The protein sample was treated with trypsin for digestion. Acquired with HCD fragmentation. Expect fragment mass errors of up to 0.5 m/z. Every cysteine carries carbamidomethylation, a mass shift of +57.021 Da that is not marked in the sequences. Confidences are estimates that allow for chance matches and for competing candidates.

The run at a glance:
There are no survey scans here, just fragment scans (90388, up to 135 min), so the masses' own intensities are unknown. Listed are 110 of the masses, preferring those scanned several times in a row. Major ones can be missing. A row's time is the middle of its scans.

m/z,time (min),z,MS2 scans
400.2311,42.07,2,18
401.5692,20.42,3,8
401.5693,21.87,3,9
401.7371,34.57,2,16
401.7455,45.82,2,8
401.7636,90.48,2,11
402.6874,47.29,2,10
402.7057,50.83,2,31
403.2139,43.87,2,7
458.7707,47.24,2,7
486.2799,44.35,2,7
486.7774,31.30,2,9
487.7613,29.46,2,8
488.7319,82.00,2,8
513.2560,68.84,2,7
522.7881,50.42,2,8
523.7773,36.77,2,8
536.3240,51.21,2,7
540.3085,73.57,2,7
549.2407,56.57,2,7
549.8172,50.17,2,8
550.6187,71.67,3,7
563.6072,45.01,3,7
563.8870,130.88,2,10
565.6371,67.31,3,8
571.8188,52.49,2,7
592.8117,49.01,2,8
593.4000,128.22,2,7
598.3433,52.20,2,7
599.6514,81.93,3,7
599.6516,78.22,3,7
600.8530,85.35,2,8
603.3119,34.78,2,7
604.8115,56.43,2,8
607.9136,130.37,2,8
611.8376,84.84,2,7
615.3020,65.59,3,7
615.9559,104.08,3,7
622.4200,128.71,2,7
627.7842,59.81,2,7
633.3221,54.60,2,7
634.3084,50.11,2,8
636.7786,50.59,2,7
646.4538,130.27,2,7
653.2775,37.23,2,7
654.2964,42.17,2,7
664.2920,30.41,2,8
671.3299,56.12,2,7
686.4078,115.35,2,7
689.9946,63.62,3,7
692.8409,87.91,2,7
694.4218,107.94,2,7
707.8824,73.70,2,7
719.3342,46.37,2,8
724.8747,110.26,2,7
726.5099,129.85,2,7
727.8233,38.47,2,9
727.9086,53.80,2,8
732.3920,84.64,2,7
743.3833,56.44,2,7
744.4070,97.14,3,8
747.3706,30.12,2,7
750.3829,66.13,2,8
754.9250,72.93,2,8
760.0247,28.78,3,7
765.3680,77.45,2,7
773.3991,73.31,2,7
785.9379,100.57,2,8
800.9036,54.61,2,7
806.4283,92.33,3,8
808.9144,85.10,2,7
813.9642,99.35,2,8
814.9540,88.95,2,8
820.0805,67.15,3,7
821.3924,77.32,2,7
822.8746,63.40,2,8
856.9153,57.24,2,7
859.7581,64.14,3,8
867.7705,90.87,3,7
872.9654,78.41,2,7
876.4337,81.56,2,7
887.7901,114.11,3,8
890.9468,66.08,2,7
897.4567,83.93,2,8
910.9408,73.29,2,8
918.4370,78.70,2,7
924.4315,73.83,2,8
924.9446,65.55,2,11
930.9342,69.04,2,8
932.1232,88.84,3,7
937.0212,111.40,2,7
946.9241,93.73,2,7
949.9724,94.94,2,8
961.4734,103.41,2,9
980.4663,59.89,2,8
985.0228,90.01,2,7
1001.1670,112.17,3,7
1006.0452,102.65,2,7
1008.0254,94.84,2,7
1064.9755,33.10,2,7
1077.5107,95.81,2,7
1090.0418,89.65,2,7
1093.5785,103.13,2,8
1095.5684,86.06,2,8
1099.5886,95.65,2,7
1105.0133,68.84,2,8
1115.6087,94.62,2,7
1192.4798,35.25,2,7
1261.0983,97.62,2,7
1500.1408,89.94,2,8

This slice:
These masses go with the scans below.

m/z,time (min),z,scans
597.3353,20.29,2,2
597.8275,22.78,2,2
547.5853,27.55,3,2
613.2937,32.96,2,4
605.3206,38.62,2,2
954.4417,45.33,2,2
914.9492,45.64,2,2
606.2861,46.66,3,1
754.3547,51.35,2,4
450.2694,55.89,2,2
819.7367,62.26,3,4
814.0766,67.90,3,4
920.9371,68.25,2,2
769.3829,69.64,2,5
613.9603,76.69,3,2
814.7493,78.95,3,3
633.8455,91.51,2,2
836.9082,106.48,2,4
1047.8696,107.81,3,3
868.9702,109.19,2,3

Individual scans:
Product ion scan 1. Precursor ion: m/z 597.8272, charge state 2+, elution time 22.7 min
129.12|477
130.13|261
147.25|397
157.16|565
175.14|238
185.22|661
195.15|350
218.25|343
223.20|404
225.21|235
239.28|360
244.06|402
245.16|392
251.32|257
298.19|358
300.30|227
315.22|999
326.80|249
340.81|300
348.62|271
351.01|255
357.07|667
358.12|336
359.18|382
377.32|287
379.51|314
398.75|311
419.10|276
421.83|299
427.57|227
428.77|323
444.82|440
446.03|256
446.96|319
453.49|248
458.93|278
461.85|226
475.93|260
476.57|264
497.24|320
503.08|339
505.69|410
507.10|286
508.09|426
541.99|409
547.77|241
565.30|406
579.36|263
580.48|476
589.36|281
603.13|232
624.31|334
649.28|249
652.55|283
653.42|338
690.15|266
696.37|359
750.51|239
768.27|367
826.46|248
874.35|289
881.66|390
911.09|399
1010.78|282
Fragment matches: 129.12: y1-H2O | 147.25: y1 | 157.16: a2 | 185.22: b2 | 218.25: y2 | 315.22: y3 | 326.80: y6++ | 565.30: y5 | 652.55: y6 | 750.51: b7-NH3 | 1010.78: y9
Ranking:
- LATQQ(+0.98)SHIPAK	more likely than not, 65%
- LATQ(+0.98)QSHIPAK	less likely, 30%
Too few site-determining ions to place the modification firmly.

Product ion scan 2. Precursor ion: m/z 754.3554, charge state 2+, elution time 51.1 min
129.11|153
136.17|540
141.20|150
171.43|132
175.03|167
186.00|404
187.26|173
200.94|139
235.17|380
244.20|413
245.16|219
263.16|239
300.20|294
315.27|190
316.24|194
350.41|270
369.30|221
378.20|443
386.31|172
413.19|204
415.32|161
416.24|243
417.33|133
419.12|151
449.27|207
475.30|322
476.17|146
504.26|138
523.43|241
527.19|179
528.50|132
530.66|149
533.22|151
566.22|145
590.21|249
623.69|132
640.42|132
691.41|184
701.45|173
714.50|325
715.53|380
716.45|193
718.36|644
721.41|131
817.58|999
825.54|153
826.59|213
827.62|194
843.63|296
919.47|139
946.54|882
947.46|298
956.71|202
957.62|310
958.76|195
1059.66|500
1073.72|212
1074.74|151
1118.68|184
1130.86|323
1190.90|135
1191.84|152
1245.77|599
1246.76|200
Fragment matches: 136.17: imm(Y) | 175.03: y1 | 235.17: a2 | 263.16: b2 | 350.41: a3 | 378.20: b3 | 449.27: b4 | 475.30: y4 | 530.66: y9++ | 590.21: y5 | 623.69: y11++ | 691.41: b6 | 701.45: y6-NH3 | 718.36: y6 | 817.58: y7 | 946.54: y8 | 947.46: y8 isotope | 1059.66: y9 | 1130.86: y10 | 1245.77: y11 | 1246.76: y11 isotope
Ranking:
- VYDALEVQN(+0.98)GNER	highly likely, 85%
- VYDALEVQNGN(+0.98)ER	less likely, 15%
Too few site-determining ions to place the modification firmly.

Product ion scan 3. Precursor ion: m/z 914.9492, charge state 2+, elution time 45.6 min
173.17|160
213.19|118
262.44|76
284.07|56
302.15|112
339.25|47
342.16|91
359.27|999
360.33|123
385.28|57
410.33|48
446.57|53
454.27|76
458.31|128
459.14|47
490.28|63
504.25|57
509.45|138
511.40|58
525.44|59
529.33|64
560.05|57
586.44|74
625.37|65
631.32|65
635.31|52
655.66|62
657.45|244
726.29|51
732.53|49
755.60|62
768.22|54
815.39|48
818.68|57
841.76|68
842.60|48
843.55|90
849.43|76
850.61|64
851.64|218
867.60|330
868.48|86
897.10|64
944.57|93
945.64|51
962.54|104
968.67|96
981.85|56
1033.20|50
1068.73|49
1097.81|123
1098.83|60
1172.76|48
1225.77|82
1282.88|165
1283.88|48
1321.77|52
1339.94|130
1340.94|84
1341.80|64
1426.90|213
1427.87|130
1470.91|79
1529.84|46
Fragment matches: 173.17: b2 | 262.44: y2 | 302.15: b3 | 342.16: y3-NH3 | 359.27: y3 | 360.33: y3 isotope | 385.28: b4-H2O | 458.31: y4 | 459.14: y4 isotope | 490.28: b5 | 511.40: y5-H2O | 657.45: y7 | 732.53: b8 | 843.55: b9-H2O | 867.60: y9 | 868.48: y9 isotope | 944.57: b10-H2O | 962.54: b10 | 968.67: y10 | 1097.81: y11 | 1098.83: y11 isotope | 1172.76: b12 | 1225.77: y12 | 1282.88: y13 | 1283.88: y13 isotope | 1321.77: y14-H2O | 1339.94: y14 | 1340.94: y14 isotope | 1426.90: y15 | 1427.87: y15 isotope | 1470.91: b16
Ranking:
- TAETSGGQETPIAGAVPDK	almost certain, 99%

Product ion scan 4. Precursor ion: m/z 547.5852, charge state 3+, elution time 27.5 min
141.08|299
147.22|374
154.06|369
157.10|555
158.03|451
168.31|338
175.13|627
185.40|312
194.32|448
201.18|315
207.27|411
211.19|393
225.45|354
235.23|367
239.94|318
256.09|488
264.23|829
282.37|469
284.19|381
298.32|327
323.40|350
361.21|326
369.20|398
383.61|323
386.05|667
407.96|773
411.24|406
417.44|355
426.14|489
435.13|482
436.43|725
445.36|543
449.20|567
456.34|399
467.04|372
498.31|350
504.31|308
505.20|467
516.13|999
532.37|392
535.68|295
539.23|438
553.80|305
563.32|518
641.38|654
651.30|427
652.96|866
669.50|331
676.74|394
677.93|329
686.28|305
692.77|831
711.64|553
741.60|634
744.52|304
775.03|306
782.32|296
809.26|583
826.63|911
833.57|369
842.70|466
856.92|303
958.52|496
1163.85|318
Fragment matches: 141.08: b3++ | 175.13: y1 | 369.20: b4 | 411.24: y3 | 563.32: y10++ | 641.38: y5 | 686.28: b7 | 826.63: y7
Ranking:
- SGHSFVAEGQDDHVR	almost certain, 99%

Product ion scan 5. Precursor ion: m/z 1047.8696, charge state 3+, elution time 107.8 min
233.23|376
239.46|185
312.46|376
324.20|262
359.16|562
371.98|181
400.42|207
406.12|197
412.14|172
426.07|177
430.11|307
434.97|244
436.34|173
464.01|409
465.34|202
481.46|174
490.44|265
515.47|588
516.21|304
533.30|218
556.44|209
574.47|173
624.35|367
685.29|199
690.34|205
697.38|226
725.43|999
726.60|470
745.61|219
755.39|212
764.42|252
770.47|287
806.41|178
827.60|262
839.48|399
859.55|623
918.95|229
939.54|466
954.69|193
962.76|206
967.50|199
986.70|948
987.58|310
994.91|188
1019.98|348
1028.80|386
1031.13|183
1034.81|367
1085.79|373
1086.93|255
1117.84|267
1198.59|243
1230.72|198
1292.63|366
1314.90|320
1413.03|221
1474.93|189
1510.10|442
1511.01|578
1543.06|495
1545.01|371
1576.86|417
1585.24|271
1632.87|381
Fragment matches: 359.16: y3 | 515.47: y5 | 725.43: y7 | 726.60: y7 isotope | 755.39: y14++ | 806.41: y15++ | 839.48: y8 | 954.69: b8 | 986.70: y9 | 987.58: y9 isotope | 1085.79: y10 | 1086.93: y10 isotope | 1117.84: b9 | 1198.59: y11 | 1230.72: b10 | 1413.03: y13 | 1474.93: b12 | 1510.10: y14 | 1632.87: b14
Ranking:
- IVRPEDM(+15.99)PYLEDGTPVDIVFNPLGVPSR	almost certain, 98%

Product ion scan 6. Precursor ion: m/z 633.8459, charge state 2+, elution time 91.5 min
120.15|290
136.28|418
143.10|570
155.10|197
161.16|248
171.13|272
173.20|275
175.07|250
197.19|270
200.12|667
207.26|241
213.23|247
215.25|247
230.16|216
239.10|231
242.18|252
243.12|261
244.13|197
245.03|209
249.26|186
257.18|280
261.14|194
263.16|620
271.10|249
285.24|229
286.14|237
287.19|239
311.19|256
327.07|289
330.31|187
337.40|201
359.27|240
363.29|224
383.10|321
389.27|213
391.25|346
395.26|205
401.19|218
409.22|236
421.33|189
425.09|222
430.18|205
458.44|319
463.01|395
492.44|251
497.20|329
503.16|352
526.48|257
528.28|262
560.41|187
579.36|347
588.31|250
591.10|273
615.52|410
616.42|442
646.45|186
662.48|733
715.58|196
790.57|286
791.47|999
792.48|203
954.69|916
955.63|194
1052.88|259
Fragment matches: 120.15: imm(F) | 136.28: imm(Y) | 143.10: b2 | 175.07: y1 | 200.12: b3 | 285.24: a4 | 492.44: y4 | 662.48: y6 | 791.47: y7 | 792.48: y7 isotope | 954.69: y8 | 955.63: y8 isotope
Ranking:
- AAGLYEAVGFLR	almost certain, 99%

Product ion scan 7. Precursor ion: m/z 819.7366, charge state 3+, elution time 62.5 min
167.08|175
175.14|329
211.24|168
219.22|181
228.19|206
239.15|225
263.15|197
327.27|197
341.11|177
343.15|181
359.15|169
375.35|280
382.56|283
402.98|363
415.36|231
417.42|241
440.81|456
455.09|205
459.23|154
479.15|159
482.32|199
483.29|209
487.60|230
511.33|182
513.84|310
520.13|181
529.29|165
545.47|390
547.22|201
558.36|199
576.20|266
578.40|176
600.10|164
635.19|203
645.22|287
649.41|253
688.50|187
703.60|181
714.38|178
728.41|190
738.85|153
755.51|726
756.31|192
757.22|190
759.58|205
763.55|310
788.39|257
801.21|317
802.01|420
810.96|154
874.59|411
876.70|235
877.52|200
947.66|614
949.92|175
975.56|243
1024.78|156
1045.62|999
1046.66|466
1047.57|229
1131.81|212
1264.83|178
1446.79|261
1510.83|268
Fragment matches: 175.14: y1 | 382.56: b7++ | 578.40: b5 | 759.58: y6 | 763.55: b7 | 874.59: y7 | 876.70: b8 | 947.66: b9 | 975.56: y8 | 1046.66: y9 | 1047.57: y9 isotope | 1264.83: b12 | 1510.83: y13
Ranking:
- HNINVNAIAPGYM(+15.99)ATN(+0.98)NTQQLR	more likely than not, 75%
- HNINVNAIAPGYM(+15.99)ATNN(+0.98)TQQLR	less likely, 10%
- HNINVNAIAPGYM(+15.99)ATNNTQQ(+0.98)LR	less likely, 10%
Too few site-determining ions to place the modification firmly.

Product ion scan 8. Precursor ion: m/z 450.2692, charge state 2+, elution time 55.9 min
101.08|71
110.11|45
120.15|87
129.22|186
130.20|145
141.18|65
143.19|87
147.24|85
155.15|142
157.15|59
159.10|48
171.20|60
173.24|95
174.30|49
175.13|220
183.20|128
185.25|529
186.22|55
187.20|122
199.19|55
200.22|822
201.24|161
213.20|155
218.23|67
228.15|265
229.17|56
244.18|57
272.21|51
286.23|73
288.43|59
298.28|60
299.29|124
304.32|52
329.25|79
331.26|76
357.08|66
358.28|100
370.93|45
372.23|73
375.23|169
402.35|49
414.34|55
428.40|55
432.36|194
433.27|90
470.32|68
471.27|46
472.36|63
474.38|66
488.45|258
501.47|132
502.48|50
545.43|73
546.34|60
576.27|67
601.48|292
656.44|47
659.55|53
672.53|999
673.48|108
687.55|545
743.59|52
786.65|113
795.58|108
Fragment matches: 157.15: y1-H2O | 175.13: y1 | 200.22: a2 | 228.15: b2 | 288.43: y2 | 299.29: b3 | 428.40: b4 | 472.36: y4 | 601.48: y5 | 672.53: y6 | 673.48: y6 isotope | 786.65: y7
Ranking:
- LNAEALLR	highly likely, 90%
- VAQIIAER	less likely, 5%
Another sequence also explains some of the peaks.

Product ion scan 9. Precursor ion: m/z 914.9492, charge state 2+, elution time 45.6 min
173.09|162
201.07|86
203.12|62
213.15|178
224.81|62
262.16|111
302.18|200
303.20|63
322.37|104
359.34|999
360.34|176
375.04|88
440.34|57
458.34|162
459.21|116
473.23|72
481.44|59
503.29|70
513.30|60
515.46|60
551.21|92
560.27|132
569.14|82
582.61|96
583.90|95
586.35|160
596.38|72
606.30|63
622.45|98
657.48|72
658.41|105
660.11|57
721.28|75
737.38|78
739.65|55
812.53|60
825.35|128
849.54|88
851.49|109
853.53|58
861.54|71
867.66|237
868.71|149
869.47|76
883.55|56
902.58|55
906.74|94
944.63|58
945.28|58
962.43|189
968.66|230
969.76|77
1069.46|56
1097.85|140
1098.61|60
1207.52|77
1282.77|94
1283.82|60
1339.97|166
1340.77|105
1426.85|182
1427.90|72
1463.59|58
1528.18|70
Same precursor as scan 3 and at about the same time. The peaks in common include scan 3's y4, y7, y9, y10, y11, y13, y14 and y15.
Fragment matches: 173.09: b2 | 262.16: y2 | 302.18: b3 | 359.34: y3 | 360.34: y3 isotope | 440.34: y4-H2O | 458.34: y4 | 586.35: y6 or b7-H2O | 657.48: y7 | 849.54: y9-H2O | 861.54: b9 | 867.66: y9 | 868.71: y9 isotope | 944.63: b10-H2O | 962.43: b10 | 968.66: y10 | 969.76: y10 isotope | 1097.85: y11 | 1282.77: y13 | 1283.82: y13 isotope | 1339.97: y14 | 1426.85: y15 | 1427.90: y15 isotope
Ranking:
- TAETSGGQETPIAGAVPDK	almost certain, 99%

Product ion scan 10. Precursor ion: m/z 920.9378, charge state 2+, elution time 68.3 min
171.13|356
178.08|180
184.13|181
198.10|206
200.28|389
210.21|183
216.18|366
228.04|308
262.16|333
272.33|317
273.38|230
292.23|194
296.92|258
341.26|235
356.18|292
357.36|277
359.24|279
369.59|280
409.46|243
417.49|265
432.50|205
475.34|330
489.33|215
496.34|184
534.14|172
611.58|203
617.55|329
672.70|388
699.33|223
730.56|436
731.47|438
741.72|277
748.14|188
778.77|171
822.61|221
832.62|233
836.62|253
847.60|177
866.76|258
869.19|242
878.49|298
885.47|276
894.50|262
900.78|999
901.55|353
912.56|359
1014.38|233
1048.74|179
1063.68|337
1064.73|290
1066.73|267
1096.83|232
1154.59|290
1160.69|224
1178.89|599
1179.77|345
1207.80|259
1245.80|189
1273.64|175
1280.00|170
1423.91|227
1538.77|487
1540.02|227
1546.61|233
Fragment matches: nothing assigned
Ranking: no reliable match

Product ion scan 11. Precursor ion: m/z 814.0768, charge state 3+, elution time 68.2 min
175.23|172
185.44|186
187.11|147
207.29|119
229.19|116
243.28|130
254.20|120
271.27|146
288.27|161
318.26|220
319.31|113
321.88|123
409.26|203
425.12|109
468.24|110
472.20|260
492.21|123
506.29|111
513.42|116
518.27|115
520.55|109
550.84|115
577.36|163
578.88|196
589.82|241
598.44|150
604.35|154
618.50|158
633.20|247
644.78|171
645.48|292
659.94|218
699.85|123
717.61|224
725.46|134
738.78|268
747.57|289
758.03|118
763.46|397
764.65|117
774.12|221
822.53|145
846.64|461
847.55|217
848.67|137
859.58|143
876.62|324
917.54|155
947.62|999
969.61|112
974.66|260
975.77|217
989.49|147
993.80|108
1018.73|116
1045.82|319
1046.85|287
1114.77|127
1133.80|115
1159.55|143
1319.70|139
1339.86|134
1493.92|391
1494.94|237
Fragment matches: 175.23: y1 | 271.27: y2-NH3 | 288.27: y2 | 633.20: b12++ | 645.48: y5 | 747.57: y13++ | 763.46: b7 | 764.65: b7 isotope | 774.12: y14-H2O++ | 859.58: b8-NH3 | 876.62: b8 | 947.62: b9 | 974.66: y8 | 1045.82: y9 | 1133.80: b21++ | 1339.86: y11 | 1493.92: y13 | 1494.94: y13 isotope
Ranking:
- HNINVNAIAPGYMATNNTQQLR	highly likely, 90%

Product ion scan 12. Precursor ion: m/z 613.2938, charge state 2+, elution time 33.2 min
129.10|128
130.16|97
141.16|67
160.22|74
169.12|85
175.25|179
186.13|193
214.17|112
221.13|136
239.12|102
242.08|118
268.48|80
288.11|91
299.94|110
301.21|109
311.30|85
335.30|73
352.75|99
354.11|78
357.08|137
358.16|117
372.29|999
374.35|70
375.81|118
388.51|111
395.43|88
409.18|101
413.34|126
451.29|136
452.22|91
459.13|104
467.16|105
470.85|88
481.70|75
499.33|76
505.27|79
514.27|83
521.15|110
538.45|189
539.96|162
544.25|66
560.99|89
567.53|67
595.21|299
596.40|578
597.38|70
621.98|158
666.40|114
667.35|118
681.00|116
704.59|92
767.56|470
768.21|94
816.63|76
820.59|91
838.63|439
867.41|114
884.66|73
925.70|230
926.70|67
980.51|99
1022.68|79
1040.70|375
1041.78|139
Fragment matches: 169.12: b2-NH3 | 175.25: y1 | 186.13: b2 | 288.11: y2 | 301.21: b3 | 451.29: y3 | 459.13: b5 | 521.15: y9++ | 538.45: y4 | 666.40: y5 | 767.56: y6 | 820.59: y7-H2O | 838.63: y7 | 925.70: y8 | 926.70: y8 isotope | 1022.68: y9-H2O | 1040.70: y9 | 1041.78: y9 isotope
Ranking:
- ANDSATQSYIR	almost certain, 99%

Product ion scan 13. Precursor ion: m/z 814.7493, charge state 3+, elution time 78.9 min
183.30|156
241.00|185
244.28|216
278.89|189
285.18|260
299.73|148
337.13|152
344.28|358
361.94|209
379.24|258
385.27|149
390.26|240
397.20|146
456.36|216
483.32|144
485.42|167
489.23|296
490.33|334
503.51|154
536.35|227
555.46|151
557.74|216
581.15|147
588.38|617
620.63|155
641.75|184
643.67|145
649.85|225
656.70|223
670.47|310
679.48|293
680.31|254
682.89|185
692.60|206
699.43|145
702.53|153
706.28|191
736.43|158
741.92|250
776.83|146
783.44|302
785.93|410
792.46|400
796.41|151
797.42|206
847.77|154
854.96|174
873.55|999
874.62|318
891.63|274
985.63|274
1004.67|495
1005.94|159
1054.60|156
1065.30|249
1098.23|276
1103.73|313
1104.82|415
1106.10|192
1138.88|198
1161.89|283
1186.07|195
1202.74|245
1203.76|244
Fragment matches: 385.27: b3 | 536.35: b9++ | 670.47: b11++ | 792.46: y8 | 873.55: b7 | 874.62: b7 isotope | 891.63: y9 | 1004.67: y10 | 1054.60: b9-NH3 | 1098.23: b20++ | 1103.73: y11 | 1202.74: b10
Ranking:
- RVEYPIDPTMHVLVGDGSEVTK	almost certain, 99%

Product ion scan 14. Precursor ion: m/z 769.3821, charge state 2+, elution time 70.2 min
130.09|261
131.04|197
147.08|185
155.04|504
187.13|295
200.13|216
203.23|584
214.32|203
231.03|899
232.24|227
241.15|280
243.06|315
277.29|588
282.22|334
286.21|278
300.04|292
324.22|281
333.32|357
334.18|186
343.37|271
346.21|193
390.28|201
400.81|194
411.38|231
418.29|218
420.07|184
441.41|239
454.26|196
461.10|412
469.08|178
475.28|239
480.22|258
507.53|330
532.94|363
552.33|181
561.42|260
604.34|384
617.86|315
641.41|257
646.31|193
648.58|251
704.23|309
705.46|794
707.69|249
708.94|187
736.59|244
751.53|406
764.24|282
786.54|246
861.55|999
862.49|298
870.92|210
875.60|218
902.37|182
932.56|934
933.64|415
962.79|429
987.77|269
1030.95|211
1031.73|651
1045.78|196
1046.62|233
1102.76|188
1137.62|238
Fragment matches: 147.08: y1 | 203.23: a2 | 231.03: b2 | 346.21: y3 | 475.28: y4 | 507.53: b4 | 604.34: y5 | 705.46: y6 | 786.54: y7-H2O | 861.55: y8 | 862.49: y8 isotope | 932.56: y9 | 933.64: y9 isotope | 1031.73: y10
Ranking:
- VMFEVAGVTEEQAK	almost certain, 99%

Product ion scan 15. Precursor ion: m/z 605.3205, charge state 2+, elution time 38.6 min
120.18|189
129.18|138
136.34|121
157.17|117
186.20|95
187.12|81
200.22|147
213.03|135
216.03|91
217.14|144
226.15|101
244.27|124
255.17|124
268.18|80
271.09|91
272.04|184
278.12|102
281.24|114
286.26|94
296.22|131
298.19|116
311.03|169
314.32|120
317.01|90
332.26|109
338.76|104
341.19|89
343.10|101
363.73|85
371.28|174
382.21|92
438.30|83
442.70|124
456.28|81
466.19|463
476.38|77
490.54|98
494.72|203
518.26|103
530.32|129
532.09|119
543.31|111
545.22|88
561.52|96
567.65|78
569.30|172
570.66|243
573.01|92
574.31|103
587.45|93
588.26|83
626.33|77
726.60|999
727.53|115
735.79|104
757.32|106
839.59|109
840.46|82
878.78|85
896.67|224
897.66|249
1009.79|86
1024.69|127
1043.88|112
Fragment matches: 157.17: y1-H2O | 186.20: b3 | 286.26: a5 | 296.22: b5-H2O | 314.32: b5 | 371.28: b6 or y3 | 466.19: b7-H2O | 726.60: y7 | 727.53: y7 isotope | 839.59: y8 or b11 | 896.67: y9 | 1024.69: y11
Ranking:
- GGAGAGLPGNSVPR	highly likely, 90%

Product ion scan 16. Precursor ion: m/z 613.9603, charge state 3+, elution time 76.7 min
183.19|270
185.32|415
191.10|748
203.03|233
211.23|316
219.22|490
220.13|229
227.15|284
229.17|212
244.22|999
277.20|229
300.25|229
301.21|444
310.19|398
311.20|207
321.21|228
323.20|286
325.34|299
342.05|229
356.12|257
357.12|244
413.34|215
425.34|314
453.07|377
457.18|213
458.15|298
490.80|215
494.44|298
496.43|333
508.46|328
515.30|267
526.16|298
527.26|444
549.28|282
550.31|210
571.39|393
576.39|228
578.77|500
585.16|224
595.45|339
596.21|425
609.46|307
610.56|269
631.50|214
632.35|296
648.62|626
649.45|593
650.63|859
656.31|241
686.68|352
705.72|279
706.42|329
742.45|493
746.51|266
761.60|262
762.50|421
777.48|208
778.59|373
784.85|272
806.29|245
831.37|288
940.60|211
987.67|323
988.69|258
Fragment matches: 229.17: b2 | 453.07: b9++ | 549.28: a5 | 596.21: b11++ | 632.35: y11++ or y5-H2O | 705.72: y12++ | 806.29: y14++
Ranking:
- N(+0.98)LSNFASLGRECTVDR	less likely, 35%
- none of these	more likely than not, 65%

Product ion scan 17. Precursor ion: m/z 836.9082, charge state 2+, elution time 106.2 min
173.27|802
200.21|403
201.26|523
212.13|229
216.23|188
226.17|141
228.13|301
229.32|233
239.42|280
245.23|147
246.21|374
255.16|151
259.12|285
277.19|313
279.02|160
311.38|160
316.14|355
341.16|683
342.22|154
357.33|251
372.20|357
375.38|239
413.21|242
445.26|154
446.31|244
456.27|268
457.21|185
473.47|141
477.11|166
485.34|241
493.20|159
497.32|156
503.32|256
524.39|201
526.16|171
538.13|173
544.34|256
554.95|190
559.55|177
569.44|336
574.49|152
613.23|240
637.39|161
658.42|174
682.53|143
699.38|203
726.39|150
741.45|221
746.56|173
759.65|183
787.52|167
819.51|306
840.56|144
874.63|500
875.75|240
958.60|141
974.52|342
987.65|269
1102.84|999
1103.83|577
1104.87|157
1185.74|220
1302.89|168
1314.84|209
Fragment matches: nothing assigned
Ranking: unknown

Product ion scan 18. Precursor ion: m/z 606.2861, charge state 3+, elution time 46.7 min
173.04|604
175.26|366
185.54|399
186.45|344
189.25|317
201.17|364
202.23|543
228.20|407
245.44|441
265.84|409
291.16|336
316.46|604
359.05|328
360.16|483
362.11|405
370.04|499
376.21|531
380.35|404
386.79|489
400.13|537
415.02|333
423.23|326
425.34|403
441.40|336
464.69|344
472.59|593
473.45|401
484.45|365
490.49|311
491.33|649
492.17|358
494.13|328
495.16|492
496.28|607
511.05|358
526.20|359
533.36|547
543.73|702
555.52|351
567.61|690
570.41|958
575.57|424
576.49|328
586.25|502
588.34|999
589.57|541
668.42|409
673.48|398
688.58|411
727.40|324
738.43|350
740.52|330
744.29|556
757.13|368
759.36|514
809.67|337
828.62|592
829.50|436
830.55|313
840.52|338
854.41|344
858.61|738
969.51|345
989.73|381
Fragment matches: 175.26: y1 | 425.34: y3 | 496.28: y4 | 567.61: y5 | 575.57: b10++ | 668.42: y6 | 828.62: y7 | 858.61: b8 | 989.73: b9
Ranking:
- RGELSAEDMCTAAIHR	almost certain, 99%

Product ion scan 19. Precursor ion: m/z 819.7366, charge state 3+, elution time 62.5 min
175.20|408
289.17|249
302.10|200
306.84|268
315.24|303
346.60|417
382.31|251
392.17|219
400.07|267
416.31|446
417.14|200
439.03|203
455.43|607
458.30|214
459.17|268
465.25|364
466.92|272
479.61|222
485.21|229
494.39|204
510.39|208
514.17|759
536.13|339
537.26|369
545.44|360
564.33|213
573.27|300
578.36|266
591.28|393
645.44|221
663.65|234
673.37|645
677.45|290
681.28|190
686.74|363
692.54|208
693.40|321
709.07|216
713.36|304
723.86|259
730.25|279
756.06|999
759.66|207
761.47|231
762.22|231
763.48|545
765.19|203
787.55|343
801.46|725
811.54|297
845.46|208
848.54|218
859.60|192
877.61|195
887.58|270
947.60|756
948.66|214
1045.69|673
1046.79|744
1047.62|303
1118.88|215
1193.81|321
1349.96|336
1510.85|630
Compared with scan 11, the neutral mass is about 16.98 Da heavier. The peaks in common include scan 11's b7, b9, y1 and y5. Shifted by that mass, divided by the ion's charge: that scan's y13 to 1510.85, y13++ to 756.06.
Fragment matches: 175.20: y1 | 382.31: b7++ | 416.31: y3 | 439.03: b8++ | 578.36: b5 | 645.44: y5 | 692.54: b6 | 756.06: y13++ | 763.48: b7 | 859.60: b8-NH3 | 947.60: b9 | 948.66: b9 isotope | 1046.79: y9 or y19++ | 1193.81: y10 | 1510.85: y13
Ranking:
- HNINVNAIAPGYM(+15.99)ATN(+0.98)NTQQLR	about even, 60%
- HNINVNAIAPGYM(+15.99)ATNN(+0.98)TQQLR	less likely, 20%
- HNINVNAIAPGYM(+15.99)ATNNTQ(+0.98)QLR	less likely, 10%
- none of these	less likely, 10%
Too few site-determining ions to place the modification firmly.

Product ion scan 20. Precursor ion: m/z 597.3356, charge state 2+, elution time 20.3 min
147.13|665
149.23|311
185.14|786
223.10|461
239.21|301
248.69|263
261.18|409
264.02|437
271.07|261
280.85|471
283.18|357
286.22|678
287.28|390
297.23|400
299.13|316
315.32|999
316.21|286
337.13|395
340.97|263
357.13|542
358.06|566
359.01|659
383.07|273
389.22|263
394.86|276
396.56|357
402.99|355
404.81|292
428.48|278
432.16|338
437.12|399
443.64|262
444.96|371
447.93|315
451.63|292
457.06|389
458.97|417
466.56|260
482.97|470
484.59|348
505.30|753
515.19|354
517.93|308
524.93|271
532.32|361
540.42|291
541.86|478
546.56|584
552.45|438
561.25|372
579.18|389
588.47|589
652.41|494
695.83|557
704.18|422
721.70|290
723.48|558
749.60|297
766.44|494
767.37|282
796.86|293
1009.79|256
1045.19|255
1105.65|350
Fragment matches: 147.13: y1 | 185.14: b2 | 283.18: y5++ | 286.22: b3 | 297.23: y3-H2O | 315.32: y3 | 428.48: y4 | 505.30: y9++ | 588.47: p-H2O++ | 652.41: y6 | 766.44: b7 | 767.37: b7 isotope
Ranking:
- LATQQSHIPAK	almost certain, 99%

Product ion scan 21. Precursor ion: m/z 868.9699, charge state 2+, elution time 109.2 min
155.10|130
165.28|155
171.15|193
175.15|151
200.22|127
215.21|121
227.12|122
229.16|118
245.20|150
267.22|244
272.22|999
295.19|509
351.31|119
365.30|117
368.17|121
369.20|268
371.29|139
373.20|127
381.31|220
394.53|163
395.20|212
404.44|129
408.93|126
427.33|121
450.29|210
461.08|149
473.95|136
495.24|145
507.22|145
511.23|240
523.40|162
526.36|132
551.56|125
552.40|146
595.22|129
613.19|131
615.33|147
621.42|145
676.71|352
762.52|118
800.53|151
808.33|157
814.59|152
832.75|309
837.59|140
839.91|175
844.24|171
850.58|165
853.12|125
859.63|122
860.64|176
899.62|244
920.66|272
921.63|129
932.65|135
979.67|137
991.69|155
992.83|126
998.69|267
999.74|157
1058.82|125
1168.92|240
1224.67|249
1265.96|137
Fragment matches: 175.15: y1 | 272.22: y2 | 450.29: b5-H2O or y8++ | 800.53: y7 | 899.62: y8 | 998.69: y9 | 999.74: y9 isotope | 1168.92: y11
Ranking:
- EAPGLTGIVVGLGWDPR	highly likely, 90%

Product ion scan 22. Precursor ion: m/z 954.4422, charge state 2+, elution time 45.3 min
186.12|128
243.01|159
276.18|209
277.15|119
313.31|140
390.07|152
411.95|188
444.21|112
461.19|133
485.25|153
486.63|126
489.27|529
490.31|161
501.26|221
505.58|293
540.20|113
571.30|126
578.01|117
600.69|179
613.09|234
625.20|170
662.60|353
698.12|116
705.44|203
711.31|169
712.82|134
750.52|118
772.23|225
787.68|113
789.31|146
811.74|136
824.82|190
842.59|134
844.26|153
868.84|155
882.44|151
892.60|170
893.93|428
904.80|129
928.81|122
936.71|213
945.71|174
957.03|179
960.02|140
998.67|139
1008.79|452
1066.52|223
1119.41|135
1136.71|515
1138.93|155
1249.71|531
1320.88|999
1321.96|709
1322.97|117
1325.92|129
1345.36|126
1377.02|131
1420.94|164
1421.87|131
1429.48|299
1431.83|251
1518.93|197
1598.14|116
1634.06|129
Fragment matches: 276.18: b2 | 390.07: b3 | 461.19: a4 | 489.27: y4 or b4 | 571.30: b5-NH3 | 705.44: y6 | 882.44: b8-H2O | 945.71: p-H2O++ | 998.67: b9-NH3 | 1008.79: y9 | 1136.71: y10 | 1249.71: y11 | 1320.88: y12 | 1321.96: y12 isotope | 1518.93: y14
Ranking:
- M(+15.99)QNVVALQDSTSEEGQR	almost certain, 99%

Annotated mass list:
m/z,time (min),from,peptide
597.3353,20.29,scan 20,LATQQSHIPAK
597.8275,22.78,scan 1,LATQQ(+0.98)SHIPAK (site uncertain)
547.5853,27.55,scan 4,SGHSFVAEGQDDHVR
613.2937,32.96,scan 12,ANDSATQSYIR
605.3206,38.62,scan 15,GGAGAGLPGNSVPR
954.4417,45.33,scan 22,M(+15.99)QNVVALQDSTSEEGQR
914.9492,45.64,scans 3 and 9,TAETSGGQETPIAGAVPDK
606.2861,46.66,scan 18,RGELSAEDMCTAAIHR
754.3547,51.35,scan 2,VYDALEVQN(+0.98)GNER (site uncertain)
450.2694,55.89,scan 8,LNAEALLR
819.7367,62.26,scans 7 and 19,HNINVNAIAPGYM(+15.99)ATN(+0.98)NTQQLR (site uncertain)
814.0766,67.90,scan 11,HNINVNAIAPGYMATNNTQQLR
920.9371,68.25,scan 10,unlabelled
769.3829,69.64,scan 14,VMFEVAGVTEEQAK
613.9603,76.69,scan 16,N(+0.98)LSNFASLGRECTVDR (only a guess)
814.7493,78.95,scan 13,RVEYPIDPTMHVLVGDGSEVTK
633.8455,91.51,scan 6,AAGLYEAVGFLR
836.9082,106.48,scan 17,unlabelled
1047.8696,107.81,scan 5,IVRPEDM(+15.99)PYLEDGTPVDIVFNPLGVPSR
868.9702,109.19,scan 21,EAPGLTGIVVGLGWDPR